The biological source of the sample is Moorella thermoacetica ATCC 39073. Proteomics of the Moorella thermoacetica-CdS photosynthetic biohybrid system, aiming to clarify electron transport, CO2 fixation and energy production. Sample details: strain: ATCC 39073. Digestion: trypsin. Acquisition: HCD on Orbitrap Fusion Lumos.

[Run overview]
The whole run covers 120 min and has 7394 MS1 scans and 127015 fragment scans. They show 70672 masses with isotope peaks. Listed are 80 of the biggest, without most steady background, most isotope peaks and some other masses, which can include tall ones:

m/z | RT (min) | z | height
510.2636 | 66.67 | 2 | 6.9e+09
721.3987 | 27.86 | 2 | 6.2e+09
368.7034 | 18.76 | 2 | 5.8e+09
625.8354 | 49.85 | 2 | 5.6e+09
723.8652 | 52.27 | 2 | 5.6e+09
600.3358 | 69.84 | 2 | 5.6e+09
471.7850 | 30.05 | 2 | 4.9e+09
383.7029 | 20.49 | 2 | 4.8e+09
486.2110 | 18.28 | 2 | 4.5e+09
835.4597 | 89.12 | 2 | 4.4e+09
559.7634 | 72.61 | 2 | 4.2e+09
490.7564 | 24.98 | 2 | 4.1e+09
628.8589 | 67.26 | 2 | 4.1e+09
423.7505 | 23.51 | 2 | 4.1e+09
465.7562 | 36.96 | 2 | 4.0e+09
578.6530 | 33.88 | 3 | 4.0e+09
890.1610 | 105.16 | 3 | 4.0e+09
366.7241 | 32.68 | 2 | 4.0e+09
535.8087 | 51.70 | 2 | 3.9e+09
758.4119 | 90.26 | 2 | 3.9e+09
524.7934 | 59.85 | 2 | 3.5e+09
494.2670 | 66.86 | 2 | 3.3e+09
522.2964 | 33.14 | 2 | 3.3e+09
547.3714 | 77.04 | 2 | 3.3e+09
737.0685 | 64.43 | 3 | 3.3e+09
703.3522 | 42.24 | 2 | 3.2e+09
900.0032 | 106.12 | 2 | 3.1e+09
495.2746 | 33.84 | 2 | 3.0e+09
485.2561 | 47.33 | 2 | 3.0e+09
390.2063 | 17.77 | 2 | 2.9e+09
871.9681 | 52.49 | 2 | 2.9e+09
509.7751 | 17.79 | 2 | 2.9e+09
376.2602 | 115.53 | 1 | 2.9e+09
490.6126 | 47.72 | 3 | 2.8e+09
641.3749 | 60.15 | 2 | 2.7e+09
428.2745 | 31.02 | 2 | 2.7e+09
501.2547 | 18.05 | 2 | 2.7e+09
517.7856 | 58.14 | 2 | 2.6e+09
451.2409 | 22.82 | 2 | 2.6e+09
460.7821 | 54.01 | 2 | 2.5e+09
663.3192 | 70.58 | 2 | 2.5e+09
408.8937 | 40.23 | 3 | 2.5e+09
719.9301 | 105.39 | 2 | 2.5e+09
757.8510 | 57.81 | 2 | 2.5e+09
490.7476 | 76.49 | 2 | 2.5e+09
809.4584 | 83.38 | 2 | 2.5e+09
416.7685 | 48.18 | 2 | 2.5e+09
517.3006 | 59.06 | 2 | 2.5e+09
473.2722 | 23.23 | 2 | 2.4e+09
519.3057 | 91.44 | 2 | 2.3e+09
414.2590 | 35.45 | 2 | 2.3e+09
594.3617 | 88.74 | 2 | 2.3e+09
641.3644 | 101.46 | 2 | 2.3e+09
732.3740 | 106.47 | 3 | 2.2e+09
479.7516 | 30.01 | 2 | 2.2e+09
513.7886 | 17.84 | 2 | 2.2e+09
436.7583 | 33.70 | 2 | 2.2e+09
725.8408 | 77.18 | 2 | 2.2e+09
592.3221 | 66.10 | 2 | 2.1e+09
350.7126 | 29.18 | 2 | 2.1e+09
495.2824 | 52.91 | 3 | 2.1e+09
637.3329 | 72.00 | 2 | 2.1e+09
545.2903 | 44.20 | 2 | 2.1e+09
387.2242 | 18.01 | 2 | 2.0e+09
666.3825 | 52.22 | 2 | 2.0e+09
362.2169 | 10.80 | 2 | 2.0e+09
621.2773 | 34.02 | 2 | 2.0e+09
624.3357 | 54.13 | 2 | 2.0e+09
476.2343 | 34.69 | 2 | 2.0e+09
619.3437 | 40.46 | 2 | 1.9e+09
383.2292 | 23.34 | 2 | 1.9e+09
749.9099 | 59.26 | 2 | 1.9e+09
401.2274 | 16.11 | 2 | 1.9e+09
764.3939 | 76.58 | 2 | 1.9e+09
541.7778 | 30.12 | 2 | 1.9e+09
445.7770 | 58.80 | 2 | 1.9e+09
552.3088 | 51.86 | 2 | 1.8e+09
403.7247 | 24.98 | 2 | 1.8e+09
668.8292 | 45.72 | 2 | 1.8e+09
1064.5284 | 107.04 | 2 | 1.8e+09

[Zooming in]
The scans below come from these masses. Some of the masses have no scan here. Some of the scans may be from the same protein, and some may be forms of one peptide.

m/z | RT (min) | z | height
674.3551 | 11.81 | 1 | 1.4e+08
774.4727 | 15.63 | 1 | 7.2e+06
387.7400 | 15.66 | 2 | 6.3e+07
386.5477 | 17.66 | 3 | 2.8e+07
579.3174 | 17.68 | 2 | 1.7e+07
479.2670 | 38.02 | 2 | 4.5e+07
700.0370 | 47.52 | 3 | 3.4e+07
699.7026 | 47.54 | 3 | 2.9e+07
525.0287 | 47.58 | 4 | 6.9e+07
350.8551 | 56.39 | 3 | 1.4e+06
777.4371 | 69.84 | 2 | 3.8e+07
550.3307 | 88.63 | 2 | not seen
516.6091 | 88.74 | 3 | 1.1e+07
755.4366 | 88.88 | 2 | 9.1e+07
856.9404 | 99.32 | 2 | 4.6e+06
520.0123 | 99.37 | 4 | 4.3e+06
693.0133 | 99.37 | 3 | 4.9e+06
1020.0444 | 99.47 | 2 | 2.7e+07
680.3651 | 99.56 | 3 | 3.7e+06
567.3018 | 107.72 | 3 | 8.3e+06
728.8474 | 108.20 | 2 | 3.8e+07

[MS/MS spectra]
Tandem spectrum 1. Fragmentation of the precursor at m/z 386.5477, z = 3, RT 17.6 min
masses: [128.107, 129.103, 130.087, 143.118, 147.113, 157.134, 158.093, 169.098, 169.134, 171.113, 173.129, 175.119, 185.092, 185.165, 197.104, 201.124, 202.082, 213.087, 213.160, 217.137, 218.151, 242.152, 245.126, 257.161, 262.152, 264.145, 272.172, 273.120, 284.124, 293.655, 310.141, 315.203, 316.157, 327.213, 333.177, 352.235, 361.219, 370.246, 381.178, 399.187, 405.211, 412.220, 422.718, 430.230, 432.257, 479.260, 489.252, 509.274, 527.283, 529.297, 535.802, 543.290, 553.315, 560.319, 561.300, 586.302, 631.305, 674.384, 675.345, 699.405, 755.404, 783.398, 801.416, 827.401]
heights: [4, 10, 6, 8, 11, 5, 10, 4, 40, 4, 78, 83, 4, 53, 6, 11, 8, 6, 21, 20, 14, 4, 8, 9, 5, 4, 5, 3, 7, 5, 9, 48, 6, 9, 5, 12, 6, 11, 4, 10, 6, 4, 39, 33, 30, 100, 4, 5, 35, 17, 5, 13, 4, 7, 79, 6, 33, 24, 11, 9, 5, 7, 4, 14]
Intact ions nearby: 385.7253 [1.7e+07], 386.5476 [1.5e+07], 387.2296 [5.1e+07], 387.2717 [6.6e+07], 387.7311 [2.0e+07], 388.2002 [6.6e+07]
Best candidate: SLIGRPETER
Estimated probability: 0.99
Other possibilities: -
Peaks accounted for: y1-NH3+ = 158.093 | a2+ = 173.129 | y1+ = 175.119 | b2+ = 201.124 | y5++ = 316.157 | int. IGR = 327.213 | y3+ = 405.211 | y7++ = 422.718 | y8++ = 479.260 | y9++ = 535.802 | y5+ = 631.305 | y7-NH3+ = 827.401
Another precursor seems to contribute: AGIVDPAK, charge 2, m/z 385.72; its peaks: y1+ = 147.113 | y2+ = 218.151 | b3+ = 242.152 | y3+ = 315.203 | y4+ = 430.230 | y5+ = 529.297 | y7+ = 699.405

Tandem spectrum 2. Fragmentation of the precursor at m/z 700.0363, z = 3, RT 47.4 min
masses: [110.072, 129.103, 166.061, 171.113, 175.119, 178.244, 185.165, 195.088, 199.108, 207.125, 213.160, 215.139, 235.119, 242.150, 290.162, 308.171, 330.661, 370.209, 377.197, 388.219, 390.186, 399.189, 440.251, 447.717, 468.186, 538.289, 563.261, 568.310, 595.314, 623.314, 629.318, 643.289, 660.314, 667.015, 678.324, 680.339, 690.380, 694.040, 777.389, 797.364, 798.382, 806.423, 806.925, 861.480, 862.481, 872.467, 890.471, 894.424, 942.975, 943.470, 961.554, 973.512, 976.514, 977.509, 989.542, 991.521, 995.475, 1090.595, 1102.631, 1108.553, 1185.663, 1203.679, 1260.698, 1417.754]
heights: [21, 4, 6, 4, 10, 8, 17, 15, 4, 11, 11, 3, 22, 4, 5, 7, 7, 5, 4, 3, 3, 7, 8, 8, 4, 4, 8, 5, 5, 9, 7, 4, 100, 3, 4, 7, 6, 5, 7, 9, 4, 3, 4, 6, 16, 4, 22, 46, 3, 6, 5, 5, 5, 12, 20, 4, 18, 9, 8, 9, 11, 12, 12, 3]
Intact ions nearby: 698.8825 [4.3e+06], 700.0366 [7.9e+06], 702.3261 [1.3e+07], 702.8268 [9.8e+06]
Best candidate: VLTGDHGPLVLTPHPGEMAR via the M+1 peak
Estimated probability: 0.99
Other possibilities: -
Peaks accounted for: H immonium = 110.072 | int. TP-CO = 171.113 | y1+ = 175.119 | a2+ = 185.165 | int. HG = 195.088 | int. TP = 199.108 | int. PH-CO = 207.125 | b2+ = 213.160 | int. LT = 215.139 | int. PH = 235.119 | y6++ = 330.661 | y3+ = 377.197 | y7-H2O++ = 390.186 | y7++ = 399.189 | y8++ = 447.717 | y5+ = 563.261 | y11-H2O++ = 595.314 | b6+ = 623.314 | y6-NH3+ = 643.289 | y6+ = 660.314 | b7+ = 680.339 | b8+ = 777.389 | y15++ = 806.423 | y15++ iso1 = 806.925 | a9+ = 862.481 | b9-H2O+ = 872.467 | b9+ = 890.471 | y8+ = 894.424 | y18++ = 942.975 | y18++ iso1 = 943.470 | b10+ = 989.542 | y9+ = 995.475 | b11+ = 1102.631 | y10+ = 1108.553 | b12-H2O+ = 1185.663 | b12+ = 1203.679 | y13+ = 1417.754

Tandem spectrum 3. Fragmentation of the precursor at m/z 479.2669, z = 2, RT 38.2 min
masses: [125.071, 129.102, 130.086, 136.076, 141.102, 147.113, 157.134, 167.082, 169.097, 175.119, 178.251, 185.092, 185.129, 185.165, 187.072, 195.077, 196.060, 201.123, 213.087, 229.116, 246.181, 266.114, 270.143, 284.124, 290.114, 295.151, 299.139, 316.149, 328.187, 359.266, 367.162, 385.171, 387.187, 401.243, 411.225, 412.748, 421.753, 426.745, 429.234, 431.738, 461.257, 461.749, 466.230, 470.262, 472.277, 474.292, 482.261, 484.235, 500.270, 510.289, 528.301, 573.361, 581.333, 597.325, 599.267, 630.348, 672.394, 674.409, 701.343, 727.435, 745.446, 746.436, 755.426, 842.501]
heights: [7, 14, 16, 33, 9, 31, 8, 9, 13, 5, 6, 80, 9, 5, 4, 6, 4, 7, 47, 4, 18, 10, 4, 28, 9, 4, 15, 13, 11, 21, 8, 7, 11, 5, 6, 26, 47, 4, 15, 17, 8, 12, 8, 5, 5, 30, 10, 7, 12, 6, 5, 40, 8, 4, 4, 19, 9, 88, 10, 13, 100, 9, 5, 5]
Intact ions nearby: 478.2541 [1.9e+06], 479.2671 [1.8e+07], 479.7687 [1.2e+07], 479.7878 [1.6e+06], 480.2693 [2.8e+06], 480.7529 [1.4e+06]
Best candidate: DPATVDLVK
Estimated probability: 0.99
Other possibilities: -
Peaks accounted for: y1-H2O+ = 129.102 | y1-NH3+ = 130.086 | int. PA-CO = 141.102 | y1+ = 147.113 | int. PA = 169.097 | a2+ = 185.092 | b2-H2O+ = 195.077 | int. TV = 201.123 | b2+ = 213.087 | y2+ = 246.181 | b3-H2O+ = 266.114 | int. PAT = 270.143 | b3+ = 284.124 | int. TVD = 316.149 | int. VDL = 328.187 | y3+ = 359.266 | b4-H2O+ = 367.162 | b4+ = 385.171 | int. ATVD = 387.187 | y8-H2O++ = 412.748 | y8++ = 421.753 | int. TVDL = 429.234 | b5-H2O+ = 466.230 | prec-H2O++ = 470.262 | y4+ = 474.292 | y5+ = 573.361 | int. PATVDL = 597.325 | b6+ = 599.267 | y6+ = 674.409 | y7-H2O+ = 727.435 | y7+ = 745.446 | y8+ = 842.501

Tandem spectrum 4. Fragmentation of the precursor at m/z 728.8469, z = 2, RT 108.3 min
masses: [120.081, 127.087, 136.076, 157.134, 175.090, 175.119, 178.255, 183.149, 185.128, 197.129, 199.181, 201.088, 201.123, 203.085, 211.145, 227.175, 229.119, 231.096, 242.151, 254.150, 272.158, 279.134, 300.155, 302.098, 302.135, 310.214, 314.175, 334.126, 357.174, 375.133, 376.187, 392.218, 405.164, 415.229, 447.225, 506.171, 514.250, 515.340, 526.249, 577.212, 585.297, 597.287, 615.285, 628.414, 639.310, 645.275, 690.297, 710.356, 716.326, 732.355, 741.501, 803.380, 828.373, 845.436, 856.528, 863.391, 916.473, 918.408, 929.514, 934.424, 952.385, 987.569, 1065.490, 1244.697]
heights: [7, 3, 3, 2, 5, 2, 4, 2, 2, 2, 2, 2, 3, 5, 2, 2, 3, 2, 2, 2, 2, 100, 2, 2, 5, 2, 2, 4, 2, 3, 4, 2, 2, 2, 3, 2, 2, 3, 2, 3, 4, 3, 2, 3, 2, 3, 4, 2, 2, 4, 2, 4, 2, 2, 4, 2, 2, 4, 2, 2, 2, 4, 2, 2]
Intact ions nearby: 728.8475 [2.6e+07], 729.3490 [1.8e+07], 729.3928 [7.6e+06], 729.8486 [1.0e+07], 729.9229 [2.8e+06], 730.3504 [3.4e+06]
Best candidate: AMMAGDLLDFLPY
Estimated probability: 0.99
Other possibilities: -
Peaks accounted for: F immonium = 120.081 | Y immonium = 136.076 | a2+ = 175.090 | int. LP-CO = 183.149 | int. LL-CO = 199.181 | int. DL-CO = 201.123 | b2+ = 203.085 | int. LP = 211.145 | int. LL = 227.175 | int. DL = 229.119 | y2+ = 279.134 | b3+ = 334.126 | int. MAGD = 375.133 | int. LDF = 376.187 | y3+ = 392.218 | b4+ = 405.164 | b6+ = 577.212 | b7+ = 690.297 | b8+ = 803.380 | b9+ = 918.408

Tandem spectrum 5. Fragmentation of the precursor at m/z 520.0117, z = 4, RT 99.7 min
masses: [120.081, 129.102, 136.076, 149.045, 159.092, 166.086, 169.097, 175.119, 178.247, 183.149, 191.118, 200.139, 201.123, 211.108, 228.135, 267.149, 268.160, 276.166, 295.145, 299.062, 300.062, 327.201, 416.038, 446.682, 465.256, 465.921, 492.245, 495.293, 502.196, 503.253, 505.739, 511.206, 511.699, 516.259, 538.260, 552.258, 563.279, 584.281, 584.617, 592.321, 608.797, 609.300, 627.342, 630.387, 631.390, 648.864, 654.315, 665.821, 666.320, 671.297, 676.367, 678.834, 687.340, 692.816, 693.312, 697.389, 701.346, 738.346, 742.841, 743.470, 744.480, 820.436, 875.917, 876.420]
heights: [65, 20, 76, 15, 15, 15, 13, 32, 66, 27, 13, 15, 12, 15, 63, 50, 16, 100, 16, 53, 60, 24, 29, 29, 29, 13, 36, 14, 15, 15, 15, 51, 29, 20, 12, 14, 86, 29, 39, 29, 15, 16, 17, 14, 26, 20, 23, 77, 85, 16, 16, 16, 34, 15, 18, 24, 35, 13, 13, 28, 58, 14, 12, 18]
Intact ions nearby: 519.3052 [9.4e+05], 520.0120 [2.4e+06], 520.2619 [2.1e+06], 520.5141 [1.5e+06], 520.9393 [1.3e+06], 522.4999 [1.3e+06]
Best candidate: VQVPAVVDADALNALATDTR, carrying a calcium ion in place of two protons (+37.947 Da) at an undetermined site
Estimated probability: 0.40
Other possibilities: -
Peaks accounted for: y1+ = 175.119 | a2+ = 200.139 | b2-NH3+ = 211.108 | b2+ = 228.135 | y2+ = 276.166 | b3+ = 327.201 | y4+ = 492.245 | b5+ = 495.293 | y5+ = 563.279 | y6+ = 676.367 | y13++ = 692.816 | y13++ iso1 = 693.312 | y17++ = 875.917 | y17++ iso1 = 876.420

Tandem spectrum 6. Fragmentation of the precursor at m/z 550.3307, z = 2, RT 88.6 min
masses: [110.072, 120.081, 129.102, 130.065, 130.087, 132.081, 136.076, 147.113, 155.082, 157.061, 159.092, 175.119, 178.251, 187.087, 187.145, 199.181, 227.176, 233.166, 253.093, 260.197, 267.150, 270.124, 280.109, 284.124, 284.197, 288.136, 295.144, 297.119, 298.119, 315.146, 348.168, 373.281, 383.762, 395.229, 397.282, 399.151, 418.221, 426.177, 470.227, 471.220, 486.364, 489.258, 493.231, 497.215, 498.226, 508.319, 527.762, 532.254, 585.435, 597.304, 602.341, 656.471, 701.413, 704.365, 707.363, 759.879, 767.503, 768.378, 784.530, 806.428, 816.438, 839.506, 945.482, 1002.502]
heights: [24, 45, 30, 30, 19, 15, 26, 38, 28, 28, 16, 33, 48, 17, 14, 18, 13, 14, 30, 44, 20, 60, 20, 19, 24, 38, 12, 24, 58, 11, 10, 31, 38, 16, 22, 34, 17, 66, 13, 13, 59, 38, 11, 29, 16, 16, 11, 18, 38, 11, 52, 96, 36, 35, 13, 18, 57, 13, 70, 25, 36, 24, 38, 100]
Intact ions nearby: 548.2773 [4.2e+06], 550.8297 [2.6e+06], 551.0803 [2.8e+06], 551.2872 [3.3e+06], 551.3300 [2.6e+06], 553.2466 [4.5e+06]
Best candidate: EWQAVLLLK
Estimated probability: 0.99
Other possibilities: -
Peaks accounted for: y1-H2O+ = 129.102 | y1-NH3+ = 130.087 | y1+ = 147.113 | W immonium = 159.092 | y2+ = 260.197 | int. AVL = 284.197 | a2+ = 288.136 | b2-H2O+ = 298.119 | y3+ = 373.281 | int. AVLL = 397.282 | b3-H2O+ = 426.177 | y4+ = 486.364 | b4-H2O+ = 497.215 | y5+ = 585.435 | y6+ = 656.471 | y7-NH3+ = 767.503 | y7+ = 784.530

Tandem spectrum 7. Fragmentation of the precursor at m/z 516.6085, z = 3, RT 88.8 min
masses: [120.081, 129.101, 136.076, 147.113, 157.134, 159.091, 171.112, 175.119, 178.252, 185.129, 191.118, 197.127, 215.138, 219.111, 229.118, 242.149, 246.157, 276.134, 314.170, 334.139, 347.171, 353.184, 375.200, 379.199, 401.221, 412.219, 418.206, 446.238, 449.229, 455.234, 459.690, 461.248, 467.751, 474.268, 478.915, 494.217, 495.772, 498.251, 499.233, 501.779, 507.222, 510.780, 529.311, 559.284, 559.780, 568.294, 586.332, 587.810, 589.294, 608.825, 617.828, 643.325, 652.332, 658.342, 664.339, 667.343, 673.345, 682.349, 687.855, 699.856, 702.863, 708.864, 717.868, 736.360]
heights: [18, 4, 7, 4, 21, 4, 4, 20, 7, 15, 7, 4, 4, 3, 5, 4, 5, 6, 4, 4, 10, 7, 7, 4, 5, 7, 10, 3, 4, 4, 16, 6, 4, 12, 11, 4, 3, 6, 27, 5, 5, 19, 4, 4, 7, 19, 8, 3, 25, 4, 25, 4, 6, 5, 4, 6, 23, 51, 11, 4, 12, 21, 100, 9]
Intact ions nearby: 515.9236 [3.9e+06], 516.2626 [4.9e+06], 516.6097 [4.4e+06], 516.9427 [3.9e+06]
Best candidate: no reliable match

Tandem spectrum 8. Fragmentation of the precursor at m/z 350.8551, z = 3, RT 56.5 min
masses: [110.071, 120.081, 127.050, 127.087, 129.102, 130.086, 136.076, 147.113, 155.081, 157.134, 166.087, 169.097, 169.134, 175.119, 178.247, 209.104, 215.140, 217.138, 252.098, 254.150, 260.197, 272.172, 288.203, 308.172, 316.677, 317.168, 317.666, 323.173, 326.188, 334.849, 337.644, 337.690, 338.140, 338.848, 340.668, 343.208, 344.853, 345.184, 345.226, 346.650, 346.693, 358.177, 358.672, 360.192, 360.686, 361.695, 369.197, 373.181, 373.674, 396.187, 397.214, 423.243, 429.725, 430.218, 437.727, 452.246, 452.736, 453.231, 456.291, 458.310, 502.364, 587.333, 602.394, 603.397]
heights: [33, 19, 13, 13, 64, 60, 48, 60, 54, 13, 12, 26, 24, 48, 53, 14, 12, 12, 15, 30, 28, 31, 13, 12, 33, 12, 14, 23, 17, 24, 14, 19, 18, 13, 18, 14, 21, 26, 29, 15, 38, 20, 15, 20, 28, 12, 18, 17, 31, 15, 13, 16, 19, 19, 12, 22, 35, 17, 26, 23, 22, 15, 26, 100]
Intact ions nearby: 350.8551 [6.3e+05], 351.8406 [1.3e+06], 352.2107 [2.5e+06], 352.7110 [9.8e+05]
Best candidate: not identified

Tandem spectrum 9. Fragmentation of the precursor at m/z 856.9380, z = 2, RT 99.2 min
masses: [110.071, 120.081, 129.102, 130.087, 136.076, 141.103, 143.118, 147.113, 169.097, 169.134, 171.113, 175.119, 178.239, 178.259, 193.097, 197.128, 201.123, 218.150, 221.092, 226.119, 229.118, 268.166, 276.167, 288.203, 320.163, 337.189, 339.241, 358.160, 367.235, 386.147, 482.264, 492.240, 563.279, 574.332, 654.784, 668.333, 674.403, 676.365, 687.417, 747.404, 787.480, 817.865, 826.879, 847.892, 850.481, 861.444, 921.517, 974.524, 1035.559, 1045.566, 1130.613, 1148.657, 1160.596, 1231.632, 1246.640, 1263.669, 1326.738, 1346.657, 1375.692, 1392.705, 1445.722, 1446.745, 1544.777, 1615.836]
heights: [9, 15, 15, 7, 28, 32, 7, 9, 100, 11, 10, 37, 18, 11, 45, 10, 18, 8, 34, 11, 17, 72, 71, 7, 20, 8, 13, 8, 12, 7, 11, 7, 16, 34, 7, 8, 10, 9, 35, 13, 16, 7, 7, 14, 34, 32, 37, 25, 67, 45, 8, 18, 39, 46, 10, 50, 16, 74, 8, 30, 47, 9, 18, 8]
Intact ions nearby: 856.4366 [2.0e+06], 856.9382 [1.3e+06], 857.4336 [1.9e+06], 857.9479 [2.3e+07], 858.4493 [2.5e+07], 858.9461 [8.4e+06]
Best candidate: PAVVDADALNALATDTR
Estimated probability: 0.90
Other possibilities: -
Peaks accounted for: a2+ = 141.103 | int. AV-CO = 143.118 | b2+ = 169.097 | int. AV = 171.113 | y1+ = 175.119 | b3+ = 268.166 | y2+ = 276.167 | a4+ = 339.241 | b4+ = 367.235 | b5+ = 482.264 | y4+ = 492.240 | y5+ = 563.279 | b7+ = 668.333 | y6+ = 676.365 | y7+ = 747.404 | y8+ = 861.444 | y9+ = 974.524 | y10+ = 1045.566 | y11+ = 1160.596 | y12+ = 1231.632 | y13+ = 1346.657 | y14+ = 1445.722 | y15+ = 1544.777 | y16+ = 1615.836

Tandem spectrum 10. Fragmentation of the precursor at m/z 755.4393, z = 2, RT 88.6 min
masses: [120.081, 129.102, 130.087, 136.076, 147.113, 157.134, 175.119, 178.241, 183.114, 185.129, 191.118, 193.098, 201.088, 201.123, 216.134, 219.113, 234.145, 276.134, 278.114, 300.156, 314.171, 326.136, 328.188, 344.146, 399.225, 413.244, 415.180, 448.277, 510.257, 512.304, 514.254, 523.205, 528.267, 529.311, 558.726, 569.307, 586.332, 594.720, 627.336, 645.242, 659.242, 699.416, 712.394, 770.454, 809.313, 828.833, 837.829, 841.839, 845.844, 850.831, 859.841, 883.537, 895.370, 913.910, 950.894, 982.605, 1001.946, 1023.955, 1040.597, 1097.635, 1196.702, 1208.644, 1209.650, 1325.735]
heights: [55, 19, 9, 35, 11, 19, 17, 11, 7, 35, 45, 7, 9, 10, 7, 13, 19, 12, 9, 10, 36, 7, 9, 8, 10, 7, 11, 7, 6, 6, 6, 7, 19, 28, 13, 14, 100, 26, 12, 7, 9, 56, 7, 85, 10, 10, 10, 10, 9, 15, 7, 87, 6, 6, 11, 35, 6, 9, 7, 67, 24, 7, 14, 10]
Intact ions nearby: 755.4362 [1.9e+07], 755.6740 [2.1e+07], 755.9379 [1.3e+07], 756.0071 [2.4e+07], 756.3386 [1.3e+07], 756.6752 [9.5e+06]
Best candidate: LAEVDVLAIGPGLSR
Estimated probability: 0.99
Other possibilities: -
Peaks accounted for: a2+ = 157.134 | y1+ = 175.119 | int. LS-H2O = 183.114 | b2+ = 185.129 | int. AE = 201.088 | int. LS = 201.123 | int. AEV = 300.156 | b3+ = 314.171 | int. EVD-H2O = 326.136 | int. DVL = 328.188 | int. EVD = 344.146 | int. DVLA = 399.225 | b4+ = 413.244 | int. AEVD = 415.180 | b5-H2O+ = 510.257 | b5+ = 528.267 | y5+ = 529.311 | y6-NH3+ = 569.307 | y6+ = 586.332 | b6+ = 627.336 | y7+ = 699.416 | y8+ = 770.454 | y9+ = 883.537 | y10+ = 982.605 | y11+ = 1097.635 | y12+ = 1196.702 | y13+ = 1325.735

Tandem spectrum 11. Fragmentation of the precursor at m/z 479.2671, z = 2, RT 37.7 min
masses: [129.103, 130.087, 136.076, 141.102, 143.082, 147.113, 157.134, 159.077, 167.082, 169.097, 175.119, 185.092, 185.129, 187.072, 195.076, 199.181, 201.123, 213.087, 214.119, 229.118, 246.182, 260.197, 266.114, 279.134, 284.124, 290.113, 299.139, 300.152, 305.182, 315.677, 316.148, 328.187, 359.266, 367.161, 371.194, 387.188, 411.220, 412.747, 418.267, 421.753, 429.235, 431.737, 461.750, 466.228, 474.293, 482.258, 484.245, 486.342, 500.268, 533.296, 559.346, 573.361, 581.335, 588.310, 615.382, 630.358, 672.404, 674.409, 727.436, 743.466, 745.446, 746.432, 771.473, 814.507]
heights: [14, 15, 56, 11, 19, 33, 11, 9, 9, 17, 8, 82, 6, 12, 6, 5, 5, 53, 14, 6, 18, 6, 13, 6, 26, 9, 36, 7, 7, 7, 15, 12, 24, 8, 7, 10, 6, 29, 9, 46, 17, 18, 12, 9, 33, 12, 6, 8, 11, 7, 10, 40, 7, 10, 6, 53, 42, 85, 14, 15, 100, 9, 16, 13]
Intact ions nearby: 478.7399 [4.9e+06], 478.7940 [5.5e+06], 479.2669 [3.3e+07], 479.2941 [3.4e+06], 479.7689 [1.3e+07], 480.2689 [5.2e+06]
Same precursor as scan 3 and at about the same time. Shared peaks include that scan's y1+, y2+, y3+, y4+, y5+, y6+, y7+ and y8++.
Best candidate: DPATVDLVK
Estimated probability: 0.99
Other possibilities: -
Peaks accounted for: y1-H2O+ = 129.103 | y1-NH3+ = 130.087 | int. PA-CO = 141.102 | y1+ = 147.113 | int. PA = 169.097 | a2+ = 185.092 | b2-H2O+ = 195.076 | int. TV = 201.123 | b2+ = 213.087 | int. DL = 229.118 | y2+ = 246.182 | b3-H2O+ = 266.114 | b3+ = 284.124 | int. TVD = 316.148 | int. VDL = 328.187 | y3+ = 359.266 | b4-H2O+ = 367.161 | int. ATVD = 387.188 | y8-H2O++ = 412.747 | y8++ = 421.753 | int. TVDL = 429.235 | b5-H2O+ = 466.228 | y4+ = 474.293 | b5+ = 484.245 | y5+ = 573.361 | y6+ = 674.409 | y7-H2O+ = 727.436 | y7+ = 745.446
Another precursor seems to contribute: AAALAAEVIK, charge 2, m/z 478.79; its peaks: b2+ = 143.082 | b3+ = 214.119 | y2+ = 260.197 | y5+ = 559.346 | y7+ = 743.466 | y8+ = 814.507

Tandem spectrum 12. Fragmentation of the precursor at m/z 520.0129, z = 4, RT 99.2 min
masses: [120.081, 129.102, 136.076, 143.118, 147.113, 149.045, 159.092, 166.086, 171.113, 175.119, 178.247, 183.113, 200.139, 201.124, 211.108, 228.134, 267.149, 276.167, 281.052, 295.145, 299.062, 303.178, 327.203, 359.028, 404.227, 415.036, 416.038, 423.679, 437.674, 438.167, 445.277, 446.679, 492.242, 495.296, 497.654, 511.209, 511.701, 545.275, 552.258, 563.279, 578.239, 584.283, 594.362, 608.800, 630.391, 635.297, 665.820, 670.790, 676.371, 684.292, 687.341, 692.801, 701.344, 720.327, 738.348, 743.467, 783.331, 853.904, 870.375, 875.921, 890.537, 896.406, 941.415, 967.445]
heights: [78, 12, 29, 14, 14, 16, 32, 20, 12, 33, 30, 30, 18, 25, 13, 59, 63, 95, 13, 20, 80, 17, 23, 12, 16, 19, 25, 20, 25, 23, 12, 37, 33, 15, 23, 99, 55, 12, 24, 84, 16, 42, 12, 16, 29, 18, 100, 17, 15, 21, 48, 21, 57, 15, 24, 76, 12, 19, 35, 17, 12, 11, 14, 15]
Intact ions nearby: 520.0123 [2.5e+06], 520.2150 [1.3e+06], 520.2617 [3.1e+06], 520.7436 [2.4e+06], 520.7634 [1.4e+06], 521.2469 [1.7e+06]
Against scan 9, this peptide measures about 364.16 Da heavier. The peaks in common include that scan's y1+, y2+, y4+ and y5+.
Best candidate: VQVPAVVDADALNALATDTR + a calcium ion in place of two protons (+37.947 Da) (site open)
Estimated probability: 0.90
Other possibilities: -
Peaks accounted for: y1+ = 175.119 | a2+ = 200.139 | b2-NH3+ = 211.108 | b2+ = 228.134 | y2+ = 276.167 | b3+ = 327.203 | y4+ = 492.242 | b5+ = 495.296 | y5+ = 563.279 | b6+ = 594.362 | y12++ = 635.297 | y13-NH3++ = 684.292 | y13++ = 692.801 | y17++ = 875.921

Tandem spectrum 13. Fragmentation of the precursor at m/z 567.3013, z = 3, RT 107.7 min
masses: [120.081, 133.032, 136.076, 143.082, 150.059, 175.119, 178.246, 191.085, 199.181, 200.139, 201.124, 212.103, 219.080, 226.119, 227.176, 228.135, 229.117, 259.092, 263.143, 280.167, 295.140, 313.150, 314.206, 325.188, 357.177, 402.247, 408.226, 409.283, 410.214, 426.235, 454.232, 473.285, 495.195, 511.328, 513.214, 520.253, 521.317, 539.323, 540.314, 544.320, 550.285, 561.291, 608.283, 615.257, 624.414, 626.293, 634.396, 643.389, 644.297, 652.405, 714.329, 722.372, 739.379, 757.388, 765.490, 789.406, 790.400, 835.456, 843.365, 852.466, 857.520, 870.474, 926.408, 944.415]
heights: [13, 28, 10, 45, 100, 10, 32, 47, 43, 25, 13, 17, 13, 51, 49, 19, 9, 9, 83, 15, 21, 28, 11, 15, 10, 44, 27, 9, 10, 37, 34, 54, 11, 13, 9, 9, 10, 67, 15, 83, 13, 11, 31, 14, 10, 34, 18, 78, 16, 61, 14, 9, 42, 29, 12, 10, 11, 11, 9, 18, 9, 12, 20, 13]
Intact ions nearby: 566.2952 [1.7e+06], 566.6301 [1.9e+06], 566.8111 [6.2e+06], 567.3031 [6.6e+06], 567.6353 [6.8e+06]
Best candidate: NLEEEVETIVAAGLGR
Estimated probability: 0.99
Other possibilities: -
Peaks accounted for: y1+ = 175.119 | a2+ = 200.139 | b2+ = 228.135 | int. TIV = 314.206 | b3+ = 357.177 | y4+ = 402.247 | y5+ = 473.285 | y6+ = 544.320 | prec-H2O+++ = 561.291 | b5+ = 615.257 | y7+ = 643.389 | b6+ = 714.329 | b7+ = 843.365 | y9+ = 857.520 | b8-H2O+ = 926.408 | b8+ = 944.415

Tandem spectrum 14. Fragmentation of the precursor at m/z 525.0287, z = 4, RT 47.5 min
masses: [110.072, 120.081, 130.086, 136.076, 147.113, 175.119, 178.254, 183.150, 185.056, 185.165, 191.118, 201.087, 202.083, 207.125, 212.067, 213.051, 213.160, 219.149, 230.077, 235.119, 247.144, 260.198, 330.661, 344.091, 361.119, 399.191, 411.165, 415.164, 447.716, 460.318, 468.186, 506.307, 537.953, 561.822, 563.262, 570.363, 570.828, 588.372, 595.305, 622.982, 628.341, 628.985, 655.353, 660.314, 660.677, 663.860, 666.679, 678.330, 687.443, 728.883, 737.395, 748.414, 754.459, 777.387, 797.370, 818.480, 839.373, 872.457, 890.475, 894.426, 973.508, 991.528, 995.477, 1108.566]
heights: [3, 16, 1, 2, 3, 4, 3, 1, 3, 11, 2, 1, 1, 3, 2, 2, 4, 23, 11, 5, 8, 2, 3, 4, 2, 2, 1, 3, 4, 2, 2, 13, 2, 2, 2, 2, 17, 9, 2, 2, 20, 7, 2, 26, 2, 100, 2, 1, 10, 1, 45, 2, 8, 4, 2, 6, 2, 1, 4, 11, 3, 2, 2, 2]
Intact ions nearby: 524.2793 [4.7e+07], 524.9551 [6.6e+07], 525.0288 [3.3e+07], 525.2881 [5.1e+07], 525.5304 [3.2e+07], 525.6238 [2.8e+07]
Best candidate: VLTGDHGPLVLTPHPGEMAR
Estimated probability: 0.99
Other possibilities: -
Peaks accounted for: H immonium = 110.072 | y1+ = 175.119 | a2+ = 185.165 | b2+ = 213.160 | y6++ = 330.661 | y7++ = 399.191 | int. TGDH = 411.165 | int. PGEM = 415.164 | y8++ = 447.716 | y15+++ = 537.953 | y5+ = 563.262 | y17+++ = 595.305 | y18+++ = 628.985 | y6+ = 660.314 | y19+++ = 666.679 | y14-H2O++ = 728.883 | b8+ = 777.387 | y7+ = 797.370 | b9-H2O+ = 872.457 | b9+ = 890.475 | y8+ = 894.426 | y9+ = 995.477 | y10+ = 1108.566
Another precursor seems to contribute: DNMVQTVIK, charge 2, m/z 524.28; its peaks: y1+ = 147.113 | b2+ = 230.077 | y2+ = 260.198 | b3+ = 361.119 | y5+ = 588.372 | y6+ = 687.443 | y7+ = 818.480

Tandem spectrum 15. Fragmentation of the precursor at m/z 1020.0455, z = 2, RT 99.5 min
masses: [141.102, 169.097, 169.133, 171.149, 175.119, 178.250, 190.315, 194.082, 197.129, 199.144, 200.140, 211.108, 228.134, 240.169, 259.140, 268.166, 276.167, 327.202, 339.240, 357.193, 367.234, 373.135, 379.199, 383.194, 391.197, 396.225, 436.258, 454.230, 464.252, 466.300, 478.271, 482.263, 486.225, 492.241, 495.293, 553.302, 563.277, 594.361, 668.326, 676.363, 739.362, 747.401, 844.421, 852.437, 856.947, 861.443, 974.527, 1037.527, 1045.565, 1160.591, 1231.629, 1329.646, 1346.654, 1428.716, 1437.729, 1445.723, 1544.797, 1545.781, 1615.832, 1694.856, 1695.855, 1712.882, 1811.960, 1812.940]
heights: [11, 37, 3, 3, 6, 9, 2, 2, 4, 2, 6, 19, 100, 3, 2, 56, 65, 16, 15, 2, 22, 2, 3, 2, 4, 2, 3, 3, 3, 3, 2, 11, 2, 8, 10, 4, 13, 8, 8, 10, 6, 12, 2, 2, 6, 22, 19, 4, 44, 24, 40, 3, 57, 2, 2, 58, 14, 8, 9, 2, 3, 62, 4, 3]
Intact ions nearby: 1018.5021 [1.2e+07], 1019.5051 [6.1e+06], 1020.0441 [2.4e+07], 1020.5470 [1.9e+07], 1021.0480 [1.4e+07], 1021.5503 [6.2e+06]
Compared with scan 12, the neutral mass is about 37.95 Da lighter. Recurring here: that scan's b2+, b3+, b5+, b6+, y1+, y2+, y4+ and y5+. Shifted by that mass, divided by the ion's charge: that scan's y17++ to 856.947.
Best candidate: VQVPAVVDADALNALATDTR
Estimated probability: 0.99
Other possibilities: -
Peaks accounted for: int. PA-CO = 141.102 | int. PA = 169.097 | int. VP-CO = 169.133 | int. VV-CO = 171.149 | y1+ = 175.119 | int. VP = 197.129 | int. VV = 199.144 | a2+ = 200.140 | b2-NH3+ = 211.108 | b2+ = 228.134 | y2-NH3+ = 259.140 | int. VPA = 268.166 | y2+ = 276.167 | b3+ = 327.202 | int. VPAV = 367.234 | int. DADA = 373.135 | y3+ = 391.197 | int. QVPA = 396.225 | b5-NH3+ = 478.271 | int. PAVVD = 482.263 | y4+ = 492.241 | b5+ = 495.293 | int. PAVVDA = 553.302 | y5+ = 563.277 | b6+ = 594.361 | y6+ = 676.363 | y7+ = 747.401 | y8-NH3+ = 844.421 | y17++ = 856.947 | y8+ = 861.443 | y9+ = 974.527 | y10+ = 1045.565 | y11+ = 1160.591 | y12+ = 1231.629 | y13+ = 1346.654 | y14+ = 1445.723 | y15+ = 1544.797 | y16+ = 1615.832 | y17-NH3+ = 1695.855 | y17+ = 1712.882 | y18+ = 1811.960

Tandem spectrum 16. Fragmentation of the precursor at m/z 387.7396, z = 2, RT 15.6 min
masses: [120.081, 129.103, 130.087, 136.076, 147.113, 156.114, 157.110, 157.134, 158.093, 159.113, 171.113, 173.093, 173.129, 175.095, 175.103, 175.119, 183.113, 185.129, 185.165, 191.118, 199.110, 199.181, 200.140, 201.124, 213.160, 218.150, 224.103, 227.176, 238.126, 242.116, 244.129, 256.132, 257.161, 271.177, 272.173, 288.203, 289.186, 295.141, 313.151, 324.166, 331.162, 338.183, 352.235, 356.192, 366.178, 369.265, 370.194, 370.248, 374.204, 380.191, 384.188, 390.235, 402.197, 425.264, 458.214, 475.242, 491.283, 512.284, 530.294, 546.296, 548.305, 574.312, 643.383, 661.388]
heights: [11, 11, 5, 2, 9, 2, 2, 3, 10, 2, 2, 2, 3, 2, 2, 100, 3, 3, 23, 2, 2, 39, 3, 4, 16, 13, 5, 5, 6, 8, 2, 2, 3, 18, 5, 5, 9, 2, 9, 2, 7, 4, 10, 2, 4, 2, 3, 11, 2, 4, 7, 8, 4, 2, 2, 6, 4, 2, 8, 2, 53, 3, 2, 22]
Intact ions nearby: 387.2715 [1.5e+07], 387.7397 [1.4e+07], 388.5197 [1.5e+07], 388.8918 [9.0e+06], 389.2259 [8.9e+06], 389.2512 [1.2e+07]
Best candidate: LLGTTAAK
Estimated probability: 0.99
Other possibilities: -
Peaks accounted for: y1-H2O+ = 129.103 | y1-NH3+ = 130.087 | y1+ = 147.113 | a2+ = 199.181 | y2-H2O+ = 200.140 | y2-NH3+ = 201.124 | y2+ = 218.150 | b2+ = 227.176 | int. TAA = 244.129 | y3-H2O+ = 271.177 | y3+ = 289.186 | int. GTTA = 331.162 | y4+ = 390.235 | y5+ = 491.283 | y6-H2O+ = 530.294 | y6+ = 548.305 | y7-H2O+ = 643.383 | y7+ = 661.388

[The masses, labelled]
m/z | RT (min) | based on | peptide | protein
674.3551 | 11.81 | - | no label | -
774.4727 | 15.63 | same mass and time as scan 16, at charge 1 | LLGTTAAK | nnr
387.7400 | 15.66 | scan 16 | LLGTTAAK | nnr
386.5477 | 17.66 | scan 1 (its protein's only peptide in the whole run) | SLIGRPETER | rpmD (rests on one peptide)
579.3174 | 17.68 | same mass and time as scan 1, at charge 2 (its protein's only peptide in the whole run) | SLIGRPETER | rpmD (rests on one peptide)
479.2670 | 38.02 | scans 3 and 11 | DPATVDLVK | nnr
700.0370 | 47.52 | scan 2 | VLTGDHGPLVLTPHPGEMAR via the M+1 peak | nnr
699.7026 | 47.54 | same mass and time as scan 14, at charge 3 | VLTGDHGPLVLTPHPGEMAR | nnr
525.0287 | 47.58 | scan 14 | VLTGDHGPLVLTPHPGEMAR | nnr
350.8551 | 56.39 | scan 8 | no label | -
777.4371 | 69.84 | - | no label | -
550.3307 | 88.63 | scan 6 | EWQAVLLLK | nnr
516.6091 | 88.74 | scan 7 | no label | -
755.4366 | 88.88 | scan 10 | LAEVDVLAIGPGLSR | nnr
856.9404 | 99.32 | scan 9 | PAVVDADALNALATDTR | nnr
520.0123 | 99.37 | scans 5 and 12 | VQVPAVVDADALNALATDTR, carrying a calcium ion in place of two protons (+37.947 Da) at an undetermined site | nnr
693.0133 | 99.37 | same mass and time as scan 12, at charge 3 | VQVPAVVDADALNALATDTR, carrying a calcium ion in place of two protons (+37.947 Da) at an undetermined site | nnr
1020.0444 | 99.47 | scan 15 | VQVPAVVDADALNALATDTR | nnr
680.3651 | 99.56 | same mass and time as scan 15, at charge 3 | VQVPAVVDADALNALATDTR | nnr
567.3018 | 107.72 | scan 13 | NLEEEVETIVAAGLGR | nnr
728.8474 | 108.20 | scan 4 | AMMAGDLLDFLPY | nnr

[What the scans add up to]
- Scans 2, 3, 4, 6, 9, 10, 11, 12, 13, 14, 15 and 16: 9 peptides of Bifunctional NAD(P)H-hydrate repair enzyme Nnr (nnr, Q2RGI2). These scans cover residues 327-350, 356-403, 418-426, 498-510 and 514-529 of its 530 residues. Scan 5 may belong here too.